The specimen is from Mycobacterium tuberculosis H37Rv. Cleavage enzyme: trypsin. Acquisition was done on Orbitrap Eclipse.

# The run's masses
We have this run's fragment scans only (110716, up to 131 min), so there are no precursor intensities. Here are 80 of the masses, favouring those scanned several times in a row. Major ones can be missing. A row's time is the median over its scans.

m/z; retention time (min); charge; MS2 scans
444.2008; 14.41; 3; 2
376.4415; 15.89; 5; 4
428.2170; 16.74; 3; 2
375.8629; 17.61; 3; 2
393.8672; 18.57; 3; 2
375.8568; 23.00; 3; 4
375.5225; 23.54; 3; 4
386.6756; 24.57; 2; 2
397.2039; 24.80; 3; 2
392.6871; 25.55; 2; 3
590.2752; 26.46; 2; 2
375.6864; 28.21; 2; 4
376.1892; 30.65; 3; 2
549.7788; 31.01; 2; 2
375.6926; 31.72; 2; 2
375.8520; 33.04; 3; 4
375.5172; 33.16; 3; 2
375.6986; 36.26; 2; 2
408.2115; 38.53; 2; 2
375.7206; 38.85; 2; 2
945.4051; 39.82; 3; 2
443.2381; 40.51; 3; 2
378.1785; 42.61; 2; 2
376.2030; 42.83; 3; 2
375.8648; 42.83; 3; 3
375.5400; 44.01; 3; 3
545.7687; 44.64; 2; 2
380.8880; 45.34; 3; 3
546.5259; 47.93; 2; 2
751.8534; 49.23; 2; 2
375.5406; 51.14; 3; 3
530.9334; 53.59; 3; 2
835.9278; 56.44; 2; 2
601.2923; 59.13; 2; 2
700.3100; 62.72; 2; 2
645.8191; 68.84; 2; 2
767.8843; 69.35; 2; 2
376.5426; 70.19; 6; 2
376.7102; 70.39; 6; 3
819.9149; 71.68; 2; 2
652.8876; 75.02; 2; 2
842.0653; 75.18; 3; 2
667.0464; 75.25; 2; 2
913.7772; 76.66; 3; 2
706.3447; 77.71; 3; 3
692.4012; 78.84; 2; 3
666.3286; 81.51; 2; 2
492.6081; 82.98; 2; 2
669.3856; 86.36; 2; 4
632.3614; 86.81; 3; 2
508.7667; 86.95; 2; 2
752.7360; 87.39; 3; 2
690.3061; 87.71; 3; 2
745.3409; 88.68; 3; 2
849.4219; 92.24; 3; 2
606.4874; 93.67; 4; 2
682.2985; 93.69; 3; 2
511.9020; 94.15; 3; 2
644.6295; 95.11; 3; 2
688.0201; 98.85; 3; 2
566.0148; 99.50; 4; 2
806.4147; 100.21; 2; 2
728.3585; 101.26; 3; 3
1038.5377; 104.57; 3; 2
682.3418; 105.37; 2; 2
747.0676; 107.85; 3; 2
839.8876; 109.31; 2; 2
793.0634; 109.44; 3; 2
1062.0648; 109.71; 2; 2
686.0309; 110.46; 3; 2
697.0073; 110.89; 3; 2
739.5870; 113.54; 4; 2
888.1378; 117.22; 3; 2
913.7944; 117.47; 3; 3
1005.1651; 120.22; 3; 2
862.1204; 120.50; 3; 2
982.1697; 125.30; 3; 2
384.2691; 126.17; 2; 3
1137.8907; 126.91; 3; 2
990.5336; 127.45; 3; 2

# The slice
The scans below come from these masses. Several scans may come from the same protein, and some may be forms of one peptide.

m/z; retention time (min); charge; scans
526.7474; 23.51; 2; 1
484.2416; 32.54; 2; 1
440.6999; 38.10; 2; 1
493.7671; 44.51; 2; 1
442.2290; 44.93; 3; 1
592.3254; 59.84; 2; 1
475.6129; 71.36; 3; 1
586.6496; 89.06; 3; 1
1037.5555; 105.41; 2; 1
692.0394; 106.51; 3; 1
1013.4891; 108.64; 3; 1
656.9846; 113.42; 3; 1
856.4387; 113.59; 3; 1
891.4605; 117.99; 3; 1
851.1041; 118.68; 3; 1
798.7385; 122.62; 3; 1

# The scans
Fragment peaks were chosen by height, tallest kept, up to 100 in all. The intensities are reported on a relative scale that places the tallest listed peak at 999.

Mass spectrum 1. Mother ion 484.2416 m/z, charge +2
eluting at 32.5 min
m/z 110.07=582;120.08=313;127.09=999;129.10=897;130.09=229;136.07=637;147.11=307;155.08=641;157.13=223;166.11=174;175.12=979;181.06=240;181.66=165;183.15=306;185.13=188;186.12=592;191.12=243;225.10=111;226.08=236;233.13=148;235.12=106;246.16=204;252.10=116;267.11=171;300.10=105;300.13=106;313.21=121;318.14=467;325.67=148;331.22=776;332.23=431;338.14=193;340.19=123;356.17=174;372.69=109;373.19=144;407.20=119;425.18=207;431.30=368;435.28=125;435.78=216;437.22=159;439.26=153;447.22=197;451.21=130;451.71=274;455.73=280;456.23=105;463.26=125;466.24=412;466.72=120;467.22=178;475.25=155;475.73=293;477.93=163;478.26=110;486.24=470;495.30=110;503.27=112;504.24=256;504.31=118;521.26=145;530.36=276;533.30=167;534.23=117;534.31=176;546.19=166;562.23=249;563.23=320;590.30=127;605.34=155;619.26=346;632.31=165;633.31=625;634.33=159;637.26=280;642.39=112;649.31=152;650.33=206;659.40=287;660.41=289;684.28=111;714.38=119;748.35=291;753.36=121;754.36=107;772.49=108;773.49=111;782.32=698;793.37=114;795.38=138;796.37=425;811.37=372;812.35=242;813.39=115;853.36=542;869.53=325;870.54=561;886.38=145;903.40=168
Peptide matches: {"GPYFGDRR": "almost certain"}
From: Chaperonin GroEL 1 (groEL1, P9WPE9)
Peak assignments:
120.08,imm(F)
127.09,a2
136.07,imm(Y)
155.08,b2
175.12,y1
300.13,b3-H2O
313.21,y2-H2O
318.14,b3
325.67,y5^2
331.22,y2
407.20,y6^2
447.22,y7-NH3^2
455.73,y7^2
475.73,parent-NH3^2
486.24,y4-NH3
503.27,y4
633.31,y5-NH3
637.26,b6
650.33,y5
793.37,b7
795.38,y6-H2O
796.37,y6-NH3
Likely co-fragmented peptide: QNAEHPIEVVGKK (3+), giving y1 147.11, y3 332.23, y4 431.30, y5 530.36, y6 659.40, y7 772.49, y8 869.53

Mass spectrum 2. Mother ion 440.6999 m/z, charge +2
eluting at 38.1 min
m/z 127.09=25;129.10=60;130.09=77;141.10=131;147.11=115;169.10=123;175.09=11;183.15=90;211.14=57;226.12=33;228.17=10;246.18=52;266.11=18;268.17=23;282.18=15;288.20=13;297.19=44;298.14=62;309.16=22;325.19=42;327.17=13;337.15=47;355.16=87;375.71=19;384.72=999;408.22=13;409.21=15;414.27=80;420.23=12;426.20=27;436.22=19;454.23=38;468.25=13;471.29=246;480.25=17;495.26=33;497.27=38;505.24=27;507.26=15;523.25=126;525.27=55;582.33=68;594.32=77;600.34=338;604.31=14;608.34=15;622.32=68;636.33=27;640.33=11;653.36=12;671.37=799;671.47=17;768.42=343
Peptide matches: {"AMEVGMDK": "about even"}
From: Chaperonin GroEL 1 (groEL1, P9WPE9), if the peptide is right
Peak assignments:
129.10,y1-H2O
130.09,y1-NH3
147.11,y1
175.09,a2
Likely co-fragmented peptide: LPAEGPAVK (2+), giving b2 211.14, y2 246.18, b3 282.18, y4 414.27, b5 468.25, y5 471.29, y6 600.34, b7 636.33, y7 671.37, y8 768.42

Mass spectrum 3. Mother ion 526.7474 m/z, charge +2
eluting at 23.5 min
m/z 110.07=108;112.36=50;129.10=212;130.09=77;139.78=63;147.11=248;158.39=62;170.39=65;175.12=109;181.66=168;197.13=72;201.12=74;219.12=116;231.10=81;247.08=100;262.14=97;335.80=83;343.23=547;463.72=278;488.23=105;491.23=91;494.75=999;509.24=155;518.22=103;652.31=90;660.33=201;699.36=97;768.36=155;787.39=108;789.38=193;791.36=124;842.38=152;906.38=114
Peptide matches: {"RAMEVGM[Oxidation]DK": "more likely than not", "RAM[Oxidation]EVGMDK": "less likely"}
The fragments leave the site open.
From: Chaperonin GroEL 1 (groEL1, P9WPE9)
Peak assignments (best match):
129.10,y1-H2O
130.09,y1-NH3
147.11,y1
262.14,y2
488.23,b4
494.75,parent-CH4SO^2
518.22,parent-NH3^2
791.36,b7
842.38,b8-CH4SO
906.38,b8

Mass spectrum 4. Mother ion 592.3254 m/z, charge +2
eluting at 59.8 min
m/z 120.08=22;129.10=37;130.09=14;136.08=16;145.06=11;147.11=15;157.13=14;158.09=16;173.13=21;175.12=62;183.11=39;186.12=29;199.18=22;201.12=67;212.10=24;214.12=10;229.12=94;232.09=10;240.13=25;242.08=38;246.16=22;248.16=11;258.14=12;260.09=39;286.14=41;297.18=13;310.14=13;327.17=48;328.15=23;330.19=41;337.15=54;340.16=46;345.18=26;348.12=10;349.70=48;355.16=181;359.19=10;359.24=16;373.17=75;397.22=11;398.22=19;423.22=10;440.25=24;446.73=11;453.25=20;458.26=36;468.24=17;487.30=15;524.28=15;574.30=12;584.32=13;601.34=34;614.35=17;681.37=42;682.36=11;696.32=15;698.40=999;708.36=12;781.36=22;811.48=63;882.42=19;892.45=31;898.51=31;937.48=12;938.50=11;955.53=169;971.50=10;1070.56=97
Peptide matches: {"LDGSIPNQLAR": "almost certain"}
From: Uncharacterized protein Rv1360 (Rv1360, P9WM03)
Peak assignments:
145.06,internal-GS
158.09,y1-NH3
175.12,y1
201.12,a2
212.10,internal-PN
229.12,b2
242.08,internal-DGS-H2O
246.16,y2
258.14,a3
260.09,internal-DGS
286.14,b3
340.16,internal-PNQ
345.18,a4
349.70,y6^2
355.16,b4-H2O
359.24,y3
373.17,b4
453.25,internal-IPNQ
468.24,b5-H2O
487.30,y4
524.28,internal-PNQLA
584.32,y5-NH3
601.34,y5
681.37,y6-NH3
698.40,y6
811.48,y7
898.51,y8
938.50,b9
955.53,y9
1070.56,y10

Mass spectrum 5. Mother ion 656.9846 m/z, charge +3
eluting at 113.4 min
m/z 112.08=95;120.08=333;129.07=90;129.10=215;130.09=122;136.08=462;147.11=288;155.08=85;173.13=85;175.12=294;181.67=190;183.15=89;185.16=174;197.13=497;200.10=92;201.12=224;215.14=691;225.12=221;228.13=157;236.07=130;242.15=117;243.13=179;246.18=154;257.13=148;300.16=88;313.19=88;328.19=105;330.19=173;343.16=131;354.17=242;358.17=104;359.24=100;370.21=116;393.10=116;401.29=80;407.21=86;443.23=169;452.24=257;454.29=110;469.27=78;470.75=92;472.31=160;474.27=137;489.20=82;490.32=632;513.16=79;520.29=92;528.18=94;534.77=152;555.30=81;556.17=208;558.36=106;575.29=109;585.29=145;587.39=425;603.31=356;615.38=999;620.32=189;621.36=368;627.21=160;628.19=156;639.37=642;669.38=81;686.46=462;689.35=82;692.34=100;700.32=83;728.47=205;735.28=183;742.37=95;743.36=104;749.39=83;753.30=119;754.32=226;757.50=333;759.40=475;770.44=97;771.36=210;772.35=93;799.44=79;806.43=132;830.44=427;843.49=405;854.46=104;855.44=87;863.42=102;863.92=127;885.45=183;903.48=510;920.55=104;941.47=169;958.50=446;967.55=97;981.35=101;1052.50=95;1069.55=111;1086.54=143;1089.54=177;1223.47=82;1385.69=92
Peptide matches: {"EIELEDPFEDLGAQLVK + an aluminium ion in place of three protons (+23.958 Da) (site open)": "highly likely"}
From: Chaperonin GroEL 1 (groEL1, P9WPE9)
Peak assignments:
120.08,imm(F)
129.10,y1-H2O
130.09,y1-NH3
147.11,y1
215.14,a2
225.12,b2-H2O
242.15,internal-LGA
243.13,b2
246.18,y2
257.13,internal-GAQ
313.19,internal-AQL
354.17,b3-H2O
370.21,internal-LGAQ
489.20,internal-PFED
513.16,internal-ED[Cation:Al]PF
558.36,y5
615.38,y6
728.47,y7
735.28,b6-H2O
753.30,b6
843.49,y8
863.92,y15^2
1223.47,b10-H2O

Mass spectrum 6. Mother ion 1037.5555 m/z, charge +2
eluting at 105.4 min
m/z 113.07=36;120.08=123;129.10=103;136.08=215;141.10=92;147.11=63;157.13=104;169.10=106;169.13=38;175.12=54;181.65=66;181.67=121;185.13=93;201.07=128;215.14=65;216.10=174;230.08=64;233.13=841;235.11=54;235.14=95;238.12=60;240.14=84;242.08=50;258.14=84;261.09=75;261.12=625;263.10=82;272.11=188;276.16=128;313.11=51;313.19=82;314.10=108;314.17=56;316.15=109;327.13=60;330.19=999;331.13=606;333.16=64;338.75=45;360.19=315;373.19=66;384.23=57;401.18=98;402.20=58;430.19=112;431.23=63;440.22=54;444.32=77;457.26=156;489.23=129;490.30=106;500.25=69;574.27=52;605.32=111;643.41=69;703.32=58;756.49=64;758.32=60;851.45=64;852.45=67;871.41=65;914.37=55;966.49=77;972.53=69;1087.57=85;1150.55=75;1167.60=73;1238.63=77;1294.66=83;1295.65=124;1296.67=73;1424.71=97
Peptide matches: {"TNDVAGDGTTTATILAQALIK": "highly likely"}
From: Chaperonin GroEL 1 (groEL1, P9WPE9)
Peak assignments:
129.10,y1-H2O
147.11,y1
216.10,b2
313.11,b3-H2O
314.10,b3-NH3
331.13,b3
402.20,a4
430.19,b4
444.32,y4
643.41,y6
756.49,y7

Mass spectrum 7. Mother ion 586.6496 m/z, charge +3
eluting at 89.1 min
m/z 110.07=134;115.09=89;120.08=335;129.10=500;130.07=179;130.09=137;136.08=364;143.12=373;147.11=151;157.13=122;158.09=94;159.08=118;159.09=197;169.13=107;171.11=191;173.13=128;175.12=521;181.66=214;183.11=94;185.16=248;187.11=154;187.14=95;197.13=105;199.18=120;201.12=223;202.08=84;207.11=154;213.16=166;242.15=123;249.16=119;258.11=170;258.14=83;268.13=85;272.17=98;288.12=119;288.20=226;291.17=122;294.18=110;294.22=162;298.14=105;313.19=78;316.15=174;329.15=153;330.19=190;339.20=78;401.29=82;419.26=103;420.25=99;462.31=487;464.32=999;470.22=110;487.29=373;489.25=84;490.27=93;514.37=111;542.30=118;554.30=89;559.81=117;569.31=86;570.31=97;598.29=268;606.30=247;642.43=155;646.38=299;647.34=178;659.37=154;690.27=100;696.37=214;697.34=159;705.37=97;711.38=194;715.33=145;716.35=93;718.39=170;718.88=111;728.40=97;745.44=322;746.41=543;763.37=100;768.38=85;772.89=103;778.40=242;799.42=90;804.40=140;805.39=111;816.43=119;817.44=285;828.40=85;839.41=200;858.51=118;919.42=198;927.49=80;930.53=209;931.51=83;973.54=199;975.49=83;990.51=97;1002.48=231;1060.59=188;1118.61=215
Peptide matches: {"AADAVSEALLASATPVSGK": "almost certain"}
From: Chaperonin GroEL 1 (groEL1, P9WPE9)
Peak assignments:
115.09,a2
129.10,y1-H2O
130.09,y1-NH3
147.11,y1
187.11,y2-NH3
258.11,b3
291.17,y3
329.15,b4
330.19,y7^2
487.29,y5
659.37,y7
715.33,b8
728.40,y8-H2O
746.41,y8
799.42,y9-H2O
817.44,y9
930.53,y10

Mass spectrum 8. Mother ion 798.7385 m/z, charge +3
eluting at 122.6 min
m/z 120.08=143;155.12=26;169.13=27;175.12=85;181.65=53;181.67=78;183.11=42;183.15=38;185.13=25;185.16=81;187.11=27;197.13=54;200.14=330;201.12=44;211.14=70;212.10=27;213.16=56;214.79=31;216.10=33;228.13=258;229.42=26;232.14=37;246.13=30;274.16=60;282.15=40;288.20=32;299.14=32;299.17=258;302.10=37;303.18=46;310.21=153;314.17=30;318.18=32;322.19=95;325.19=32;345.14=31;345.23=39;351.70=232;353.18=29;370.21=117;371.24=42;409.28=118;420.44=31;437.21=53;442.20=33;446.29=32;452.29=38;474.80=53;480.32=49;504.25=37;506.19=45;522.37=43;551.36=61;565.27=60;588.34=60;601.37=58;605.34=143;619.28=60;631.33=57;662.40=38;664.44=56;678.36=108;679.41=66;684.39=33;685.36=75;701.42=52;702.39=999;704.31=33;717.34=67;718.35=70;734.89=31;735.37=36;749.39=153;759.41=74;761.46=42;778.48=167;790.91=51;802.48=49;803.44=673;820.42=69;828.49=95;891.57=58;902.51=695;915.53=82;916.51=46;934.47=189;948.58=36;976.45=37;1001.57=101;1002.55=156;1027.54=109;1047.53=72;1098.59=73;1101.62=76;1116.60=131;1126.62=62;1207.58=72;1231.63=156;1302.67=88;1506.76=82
Peptide matches: {"VLPIFMAASQEC[Carbamidomethyl]INAALQDFR": "highly likely"}
From: Uncharacterized protein Rv1360 (Rv1360, P9WM03)
Peak assignments:
120.08,imm(F)
175.12,y1
185.16,a2
213.16,b2
310.21,b3
322.19,y2
437.21,y3
565.27,y4
678.36,y5
749.39,y6
820.42,y7
934.47,y8
1207.58,y10

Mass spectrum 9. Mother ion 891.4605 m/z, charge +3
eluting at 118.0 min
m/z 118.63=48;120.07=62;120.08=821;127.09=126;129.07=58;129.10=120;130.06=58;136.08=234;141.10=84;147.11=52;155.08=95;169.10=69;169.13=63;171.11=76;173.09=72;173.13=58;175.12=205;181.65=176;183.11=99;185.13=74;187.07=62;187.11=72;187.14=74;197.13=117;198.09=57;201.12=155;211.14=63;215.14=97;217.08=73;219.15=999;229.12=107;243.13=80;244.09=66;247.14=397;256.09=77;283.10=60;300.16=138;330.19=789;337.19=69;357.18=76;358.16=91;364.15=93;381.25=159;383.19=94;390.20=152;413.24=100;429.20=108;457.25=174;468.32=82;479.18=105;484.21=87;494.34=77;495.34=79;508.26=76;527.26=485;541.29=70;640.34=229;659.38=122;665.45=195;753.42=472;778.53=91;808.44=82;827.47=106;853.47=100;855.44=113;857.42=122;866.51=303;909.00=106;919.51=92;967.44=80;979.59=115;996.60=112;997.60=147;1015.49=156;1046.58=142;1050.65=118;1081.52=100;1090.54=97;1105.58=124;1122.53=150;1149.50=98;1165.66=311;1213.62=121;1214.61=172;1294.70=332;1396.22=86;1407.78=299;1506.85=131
Peptide matches: {"FVTDFDNQQAVLEDALILLHQDK": "almost certain"}
From: Chaperonin GroEL 1 (groEL1, P9WPE9)
Peak assignments:
120.08,imm(F)
129.10,y1-H2O
147.11,y1
171.11,internal-AV
173.13,internal-VT-CO
183.11,internal-VT-H2O
185.13,internal-AL
187.07,internal-DA
201.12,internal-VT
215.14,internal-LE-CO
217.08,internal-TD
219.15,a2
243.13,internal-LE
244.09,internal-QD
247.14,b2
300.16,internal-DAL
358.16,internal-LED
364.15,internal-TDF
390.20,y3
413.24,internal-AVLE
527.26,y4
640.34,y5
753.42,y6
853.47,y15^2
866.51,y7
909.00,y16-NH3^2
979.59,y8
1105.58,y19^2
1149.50,b10-NH3
1165.66,y10
1213.62,y21^2
1294.70,y11
1407.78,y12
1506.85,y13

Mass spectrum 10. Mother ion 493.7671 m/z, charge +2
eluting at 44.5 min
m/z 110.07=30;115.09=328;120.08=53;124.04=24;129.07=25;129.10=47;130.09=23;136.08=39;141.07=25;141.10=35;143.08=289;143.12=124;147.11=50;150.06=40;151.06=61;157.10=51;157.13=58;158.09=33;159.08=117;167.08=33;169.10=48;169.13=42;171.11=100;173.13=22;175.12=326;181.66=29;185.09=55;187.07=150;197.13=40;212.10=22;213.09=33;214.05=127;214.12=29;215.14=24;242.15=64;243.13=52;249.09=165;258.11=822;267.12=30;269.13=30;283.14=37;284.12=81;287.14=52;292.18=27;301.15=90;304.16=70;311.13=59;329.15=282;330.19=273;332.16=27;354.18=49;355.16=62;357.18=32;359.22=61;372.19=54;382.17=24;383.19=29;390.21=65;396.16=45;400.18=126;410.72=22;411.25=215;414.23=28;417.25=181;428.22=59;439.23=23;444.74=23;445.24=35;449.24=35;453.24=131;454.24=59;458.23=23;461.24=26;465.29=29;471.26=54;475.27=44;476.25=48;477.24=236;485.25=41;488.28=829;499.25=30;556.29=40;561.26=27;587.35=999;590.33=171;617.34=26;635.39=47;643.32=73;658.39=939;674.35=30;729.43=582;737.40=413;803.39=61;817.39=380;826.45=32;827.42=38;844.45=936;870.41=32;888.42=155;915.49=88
Peptide matches: {"AADAAVALER": "almost certain"}
From: Uncharacterized protein Rv1360 (Rv1360, P9WM03)
Peak assignments:
115.09,a2
143.08,b2
143.12,internal-AV-CO
158.09,y1-NH3
159.08,internal-AD-CO
171.11,internal-AV
175.12,y1
187.07,internal-AD
215.14,internal-LE-CO
242.15,internal-AAV
243.13,internal-LE
258.11,b3
287.14,y2-NH3
301.15,a4
304.16,y2
311.13,b4-H2O
329.15,b4
357.18,internal-DAAV
372.19,a5
382.17,b5-H2O
400.18,b5
417.25,y3
449.24,y9-H2O^2
471.26,y4-NH3
485.25,parent-NH3^2
488.28,y4
499.25,b6
587.35,y5
658.39,y6
729.43,y7
826.45,y8-H2O
844.45,y8
915.49,y9
Likely co-fragmented peptide: TM[Oxidation]FISGASR (2+), giving b2 249.09, y4 390.21, b3 396.16, y5 477.24, y6 590.33, y7 737.40

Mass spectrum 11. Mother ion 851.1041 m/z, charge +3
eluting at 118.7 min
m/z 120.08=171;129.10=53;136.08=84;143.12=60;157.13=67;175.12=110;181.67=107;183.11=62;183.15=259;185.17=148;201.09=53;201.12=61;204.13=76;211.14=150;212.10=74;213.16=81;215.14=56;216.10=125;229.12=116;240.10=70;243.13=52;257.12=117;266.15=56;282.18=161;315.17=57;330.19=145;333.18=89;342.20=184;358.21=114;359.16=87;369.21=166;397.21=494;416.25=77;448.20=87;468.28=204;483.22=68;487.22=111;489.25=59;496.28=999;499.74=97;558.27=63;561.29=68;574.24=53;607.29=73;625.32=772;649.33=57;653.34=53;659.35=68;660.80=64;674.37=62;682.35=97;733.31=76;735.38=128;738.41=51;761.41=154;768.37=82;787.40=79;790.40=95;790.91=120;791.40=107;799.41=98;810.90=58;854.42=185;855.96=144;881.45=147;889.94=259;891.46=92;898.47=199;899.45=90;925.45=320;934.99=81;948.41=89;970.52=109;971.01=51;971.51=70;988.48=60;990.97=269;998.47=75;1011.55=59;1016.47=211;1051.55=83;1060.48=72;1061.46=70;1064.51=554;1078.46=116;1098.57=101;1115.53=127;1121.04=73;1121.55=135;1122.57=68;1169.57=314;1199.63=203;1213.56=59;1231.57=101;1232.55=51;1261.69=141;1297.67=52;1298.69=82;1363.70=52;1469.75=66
Peptide matches: {"VLPIFMAASQEC[Carbamidomethyl]INAALQDFRR as its M+1 isotope": "highly likely"}
From: Uncharacterized protein Rv1360 (Rv1360, P9WM03)
Peak assignments:
120.08,imm(F)
175.12,y1
185.17,a2
213.16,b2
257.12,internal-NAA
358.21,internal-PIF
489.25,internal-PIFM
682.35,y11^2
810.90,y13^2
854.42,y14^2
889.94,y15^2
925.45,y16^2
990.97,y17^2
1064.51,y18^2
1121.04,y19^2
1121.55,y19^2 iso1
1169.57,y20^2
1363.70,y11

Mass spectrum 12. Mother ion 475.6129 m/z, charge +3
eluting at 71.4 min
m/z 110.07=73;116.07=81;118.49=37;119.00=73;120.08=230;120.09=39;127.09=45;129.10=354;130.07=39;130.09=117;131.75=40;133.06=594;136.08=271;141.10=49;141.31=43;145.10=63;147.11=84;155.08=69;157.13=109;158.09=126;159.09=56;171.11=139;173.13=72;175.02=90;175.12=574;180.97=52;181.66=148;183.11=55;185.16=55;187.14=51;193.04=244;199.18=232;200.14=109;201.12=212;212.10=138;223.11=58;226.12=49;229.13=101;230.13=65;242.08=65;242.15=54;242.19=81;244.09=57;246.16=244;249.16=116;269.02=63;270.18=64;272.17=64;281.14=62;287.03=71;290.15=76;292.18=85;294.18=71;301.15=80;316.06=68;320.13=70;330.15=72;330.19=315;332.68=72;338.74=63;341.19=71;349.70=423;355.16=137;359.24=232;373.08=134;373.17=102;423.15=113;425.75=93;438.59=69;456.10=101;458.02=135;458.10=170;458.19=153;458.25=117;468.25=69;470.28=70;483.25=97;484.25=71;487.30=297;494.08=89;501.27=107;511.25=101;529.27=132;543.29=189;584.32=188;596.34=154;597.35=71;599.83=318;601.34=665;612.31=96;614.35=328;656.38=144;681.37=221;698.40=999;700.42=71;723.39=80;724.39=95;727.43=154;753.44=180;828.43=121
Compared with scan 4, the neutral mass is about 241.18 Da heavier. Shared peaks include scan 4's y1, y2, y3, y4, y5, y6 and y6^2. Shifted by that mass: that scan's b4 to 614.35 (b6 here).
Peptide matches: {"LKLDGSIPNQLAR": "almost certain"}
From: Uncharacterized protein Rv1360 (Rv1360, P9WM03)
Peak assignments:
158.09,y1-NH3
175.12,y1
229.13,y2-NH3
242.19,b2
246.16,y2
341.19,y6-NH3^2
349.70,y6^2
359.24,y3
373.17,internal-LDGS
487.30,y4
584.32,y5-NH3
596.34,b6-H2O
601.34,y5
614.35,b6
656.38,y12^2
681.37,y6-NH3
698.40,y6
727.43,b7

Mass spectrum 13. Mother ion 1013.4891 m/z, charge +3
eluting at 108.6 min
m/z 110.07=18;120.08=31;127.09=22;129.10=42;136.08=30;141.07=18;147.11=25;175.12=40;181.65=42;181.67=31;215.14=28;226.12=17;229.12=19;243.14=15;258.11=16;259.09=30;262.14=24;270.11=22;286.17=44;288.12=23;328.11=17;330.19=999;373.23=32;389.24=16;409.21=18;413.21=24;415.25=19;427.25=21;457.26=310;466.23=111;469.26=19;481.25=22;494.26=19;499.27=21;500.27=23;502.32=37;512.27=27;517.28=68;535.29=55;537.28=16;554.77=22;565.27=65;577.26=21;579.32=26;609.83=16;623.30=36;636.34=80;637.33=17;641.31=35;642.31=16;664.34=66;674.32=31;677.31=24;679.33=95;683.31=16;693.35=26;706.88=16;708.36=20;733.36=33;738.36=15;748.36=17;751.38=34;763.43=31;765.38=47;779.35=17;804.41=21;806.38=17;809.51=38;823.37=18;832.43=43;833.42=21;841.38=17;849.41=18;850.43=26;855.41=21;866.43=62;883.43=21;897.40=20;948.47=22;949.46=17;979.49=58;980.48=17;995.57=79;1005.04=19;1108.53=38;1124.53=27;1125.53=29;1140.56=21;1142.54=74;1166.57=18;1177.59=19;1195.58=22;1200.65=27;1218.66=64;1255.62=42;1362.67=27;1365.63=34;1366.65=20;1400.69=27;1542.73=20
Peptide matches: {"VGHDGVVSVEESSTLGTELEFTEGIGFDK": "almost certain"}
From: Chaperonin GroEL 1 (groEL1, P9WPE9)
Peak assignments:
110.07,imm(H)
120.08,imm(F)
129.10,a2
147.11,y1
262.14,y2
270.11,internal-GTE-H2O
288.12,internal-GTE
409.21,y3
466.23,y4
537.28,a6
554.77,b11^2
565.27,b6
579.32,y5
636.34,y6
664.34,b7
683.31,b14-H2O^2
733.36,b8-H2O
748.36,y7-NH3
751.38,b8
765.38,y7
832.43,b9-H2O
849.41,y8-NH3
850.43,b9
866.43,y8
883.43,b18-H2O^2
979.49,b10
1108.53,b11
1124.53,y10-H2O
1125.53,y10-NH3
1142.54,y10
1195.58,b12
1255.62,y11
1365.63,b14-H2O
1366.65,y12-H2O
1542.73,y14

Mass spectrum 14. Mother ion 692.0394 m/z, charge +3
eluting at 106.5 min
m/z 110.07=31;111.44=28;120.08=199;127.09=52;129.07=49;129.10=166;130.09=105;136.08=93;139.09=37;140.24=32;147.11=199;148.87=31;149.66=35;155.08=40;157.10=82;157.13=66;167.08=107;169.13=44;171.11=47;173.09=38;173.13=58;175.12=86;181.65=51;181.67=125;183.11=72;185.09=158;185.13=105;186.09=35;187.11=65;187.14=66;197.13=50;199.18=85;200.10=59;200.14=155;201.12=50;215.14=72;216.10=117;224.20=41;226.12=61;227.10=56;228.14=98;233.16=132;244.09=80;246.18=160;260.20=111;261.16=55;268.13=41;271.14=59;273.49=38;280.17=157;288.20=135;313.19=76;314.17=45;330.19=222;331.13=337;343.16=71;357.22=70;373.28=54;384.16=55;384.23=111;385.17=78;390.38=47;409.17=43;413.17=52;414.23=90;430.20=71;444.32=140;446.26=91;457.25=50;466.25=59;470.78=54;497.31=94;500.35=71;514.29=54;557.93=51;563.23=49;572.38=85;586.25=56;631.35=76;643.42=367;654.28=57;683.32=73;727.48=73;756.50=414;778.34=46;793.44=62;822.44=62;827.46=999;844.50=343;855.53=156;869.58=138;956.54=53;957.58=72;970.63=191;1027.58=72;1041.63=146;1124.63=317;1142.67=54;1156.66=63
Same neutral mass as scan 6, at another charge. Shared peaks include that scan's b2, b3, b4, y1, y4, y6 and y7.
Peptide matches: {"TNDVAGDGTTTATILAQALIK": "almost certain"}
From: Chaperonin GroEL 1 (groEL1, P9WPE9)
Peak assignments:
129.10,y1-H2O
130.09,y1-NH3
147.11,y1
187.14,y3^2
216.10,b2
228.14,internal-VAG
244.09,internal-AGD
260.20,y2
313.19,internal-LAQ
331.13,b3
343.16,internal-DVAG
373.28,y3
384.23,internal-LAQA
413.17,b4-NH3
430.20,b4
444.32,y4
572.38,y5
643.42,y6
756.50,y7
869.58,y8
970.63,y9

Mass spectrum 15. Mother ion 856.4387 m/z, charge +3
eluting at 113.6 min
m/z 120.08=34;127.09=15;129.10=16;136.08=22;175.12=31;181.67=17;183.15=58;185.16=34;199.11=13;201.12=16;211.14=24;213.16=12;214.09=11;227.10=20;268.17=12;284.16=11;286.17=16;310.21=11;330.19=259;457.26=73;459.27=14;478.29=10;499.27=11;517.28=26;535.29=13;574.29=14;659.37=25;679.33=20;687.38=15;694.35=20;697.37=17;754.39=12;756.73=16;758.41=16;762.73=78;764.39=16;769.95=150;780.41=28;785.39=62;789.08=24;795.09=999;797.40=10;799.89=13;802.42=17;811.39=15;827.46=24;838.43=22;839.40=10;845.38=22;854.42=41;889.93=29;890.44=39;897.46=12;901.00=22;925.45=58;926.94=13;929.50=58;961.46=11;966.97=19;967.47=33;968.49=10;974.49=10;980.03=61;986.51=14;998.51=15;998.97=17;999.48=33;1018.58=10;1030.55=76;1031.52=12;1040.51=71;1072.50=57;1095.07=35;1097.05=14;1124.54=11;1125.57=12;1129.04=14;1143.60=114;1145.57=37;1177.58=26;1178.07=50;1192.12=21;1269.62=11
Peptide matches: {"VLPIFM[Oxidation]AASQEC[Carbamidomethyl]INAALQDFRR as its M+1 isotope": "highly likely"}
From: Uncharacterized protein Rv1360 (Rv1360, P9WM03)
Peak assignments:
120.08,imm(F)
175.12,y1
185.16,a2
213.16,b2
310.21,b3
478.29,y3
785.39,y20^3
854.42,y14^2
889.93,y15^2
890.44,y15^2 iso1
925.45,y16^2
966.97,y17-CH4SO^2
967.47,y17-CH4SO^2 iso1
998.97,y17^2
999.48,y17^2 iso1
1040.51,y18-CH4SO^2
1072.50,y18^2
1097.05,y19-CH4SO^2
1129.04,y19^2
1145.57,y20-CH4SO^2
1177.58,y20^2

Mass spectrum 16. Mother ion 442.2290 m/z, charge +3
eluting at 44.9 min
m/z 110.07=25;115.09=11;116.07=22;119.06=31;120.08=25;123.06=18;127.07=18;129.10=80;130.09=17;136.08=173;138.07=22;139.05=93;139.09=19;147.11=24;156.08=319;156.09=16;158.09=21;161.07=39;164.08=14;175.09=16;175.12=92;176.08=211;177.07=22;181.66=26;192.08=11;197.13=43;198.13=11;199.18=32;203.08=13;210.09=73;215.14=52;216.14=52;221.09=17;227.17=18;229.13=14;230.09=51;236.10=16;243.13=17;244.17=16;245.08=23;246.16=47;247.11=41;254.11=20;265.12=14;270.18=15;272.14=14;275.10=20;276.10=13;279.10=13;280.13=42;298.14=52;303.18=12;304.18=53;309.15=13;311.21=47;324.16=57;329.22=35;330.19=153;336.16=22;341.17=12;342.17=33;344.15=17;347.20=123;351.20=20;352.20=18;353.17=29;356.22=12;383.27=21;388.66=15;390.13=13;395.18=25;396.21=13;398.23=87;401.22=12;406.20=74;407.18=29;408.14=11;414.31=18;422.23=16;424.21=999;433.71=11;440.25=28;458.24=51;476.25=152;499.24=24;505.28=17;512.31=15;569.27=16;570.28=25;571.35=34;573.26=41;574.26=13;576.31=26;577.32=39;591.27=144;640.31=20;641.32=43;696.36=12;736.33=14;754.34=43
Peptide matches: {"SKLIEYDETAR": "almost certain"}
From: Chaperonin GroEL 1 (groEL1, P9WPE9)
Peak assignments:
136.08,imm(Y)
158.09,y1-NH3
175.12,y1
216.14,b2
229.13,y2-NH3
246.16,y2
311.21,b3-H2O
329.22,b3
347.20,y3
356.22,internal-LIE
390.13,internal-EYD-H2O
406.20,internal-IEY
408.14,internal-EYD
476.25,y4
571.35,b5
573.26,y5-H2O
591.27,y5
736.33,y6-H2O
754.34,y6

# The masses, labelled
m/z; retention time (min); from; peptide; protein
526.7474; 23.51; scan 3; RAMEVGM[Oxidation]DK (site uncertain); groEL1
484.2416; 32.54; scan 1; GPYFGDRR; groEL1
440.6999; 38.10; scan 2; AMEVGMDK (uncertain); groEL1, if the peptide is right
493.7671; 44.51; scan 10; AADAAVALER; Rv1360
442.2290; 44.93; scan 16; SKLIEYDETAR; groEL1
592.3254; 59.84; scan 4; LDGSIPNQLAR; Rv1360
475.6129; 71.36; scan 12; LKLDGSIPNQLAR; Rv1360
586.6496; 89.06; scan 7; AADAVSEALLASATPVSGK; groEL1
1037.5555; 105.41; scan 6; TNDVAGDGTTTATILAQALIK; groEL1
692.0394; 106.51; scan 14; TNDVAGDGTTTATILAQALIK; groEL1
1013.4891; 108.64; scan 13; VGHDGVVSVEESSTLGTELEFTEGIGFDK; groEL1
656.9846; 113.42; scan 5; EIELEDPFEDLGAQLVK + an aluminium ion in place of three protons (+23.958 Da) (site open); groEL1
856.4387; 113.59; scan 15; VLPIFM[Oxidation]AASQEC[Carbamidomethyl]INAALQDFRR as its M+1 isotope; Rv1360
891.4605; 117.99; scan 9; FVTDFDNQQAVLEDALILLHQDK; groEL1
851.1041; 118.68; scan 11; VLPIFMAASQEC[Carbamidomethyl]INAALQDFRR as its M+1 isotope; Rv1360
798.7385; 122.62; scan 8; VLPIFMAASQEC[Carbamidomethyl]INAALQDFR; Rv1360

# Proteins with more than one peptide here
- Scans 1, 3, 5, 6, 7, 9, 13, 14 and 16: 8 peptides of Chaperonin GroEL 1 (groEL1, P9WPE9). These scans cover residues 2-21, 58-74, 80-100, 122-140, 167-195, 202-224 and 276-283 of its 539 residues. Scan 2 may belong here too.
- Scans 4, 8, 10, 11, 12 and 15: 5 peptides of Uncharacterized protein Rv1360 (Rv1360, P9WM03). These scans cover residues 7-29 and 319-340 of its 340 residues.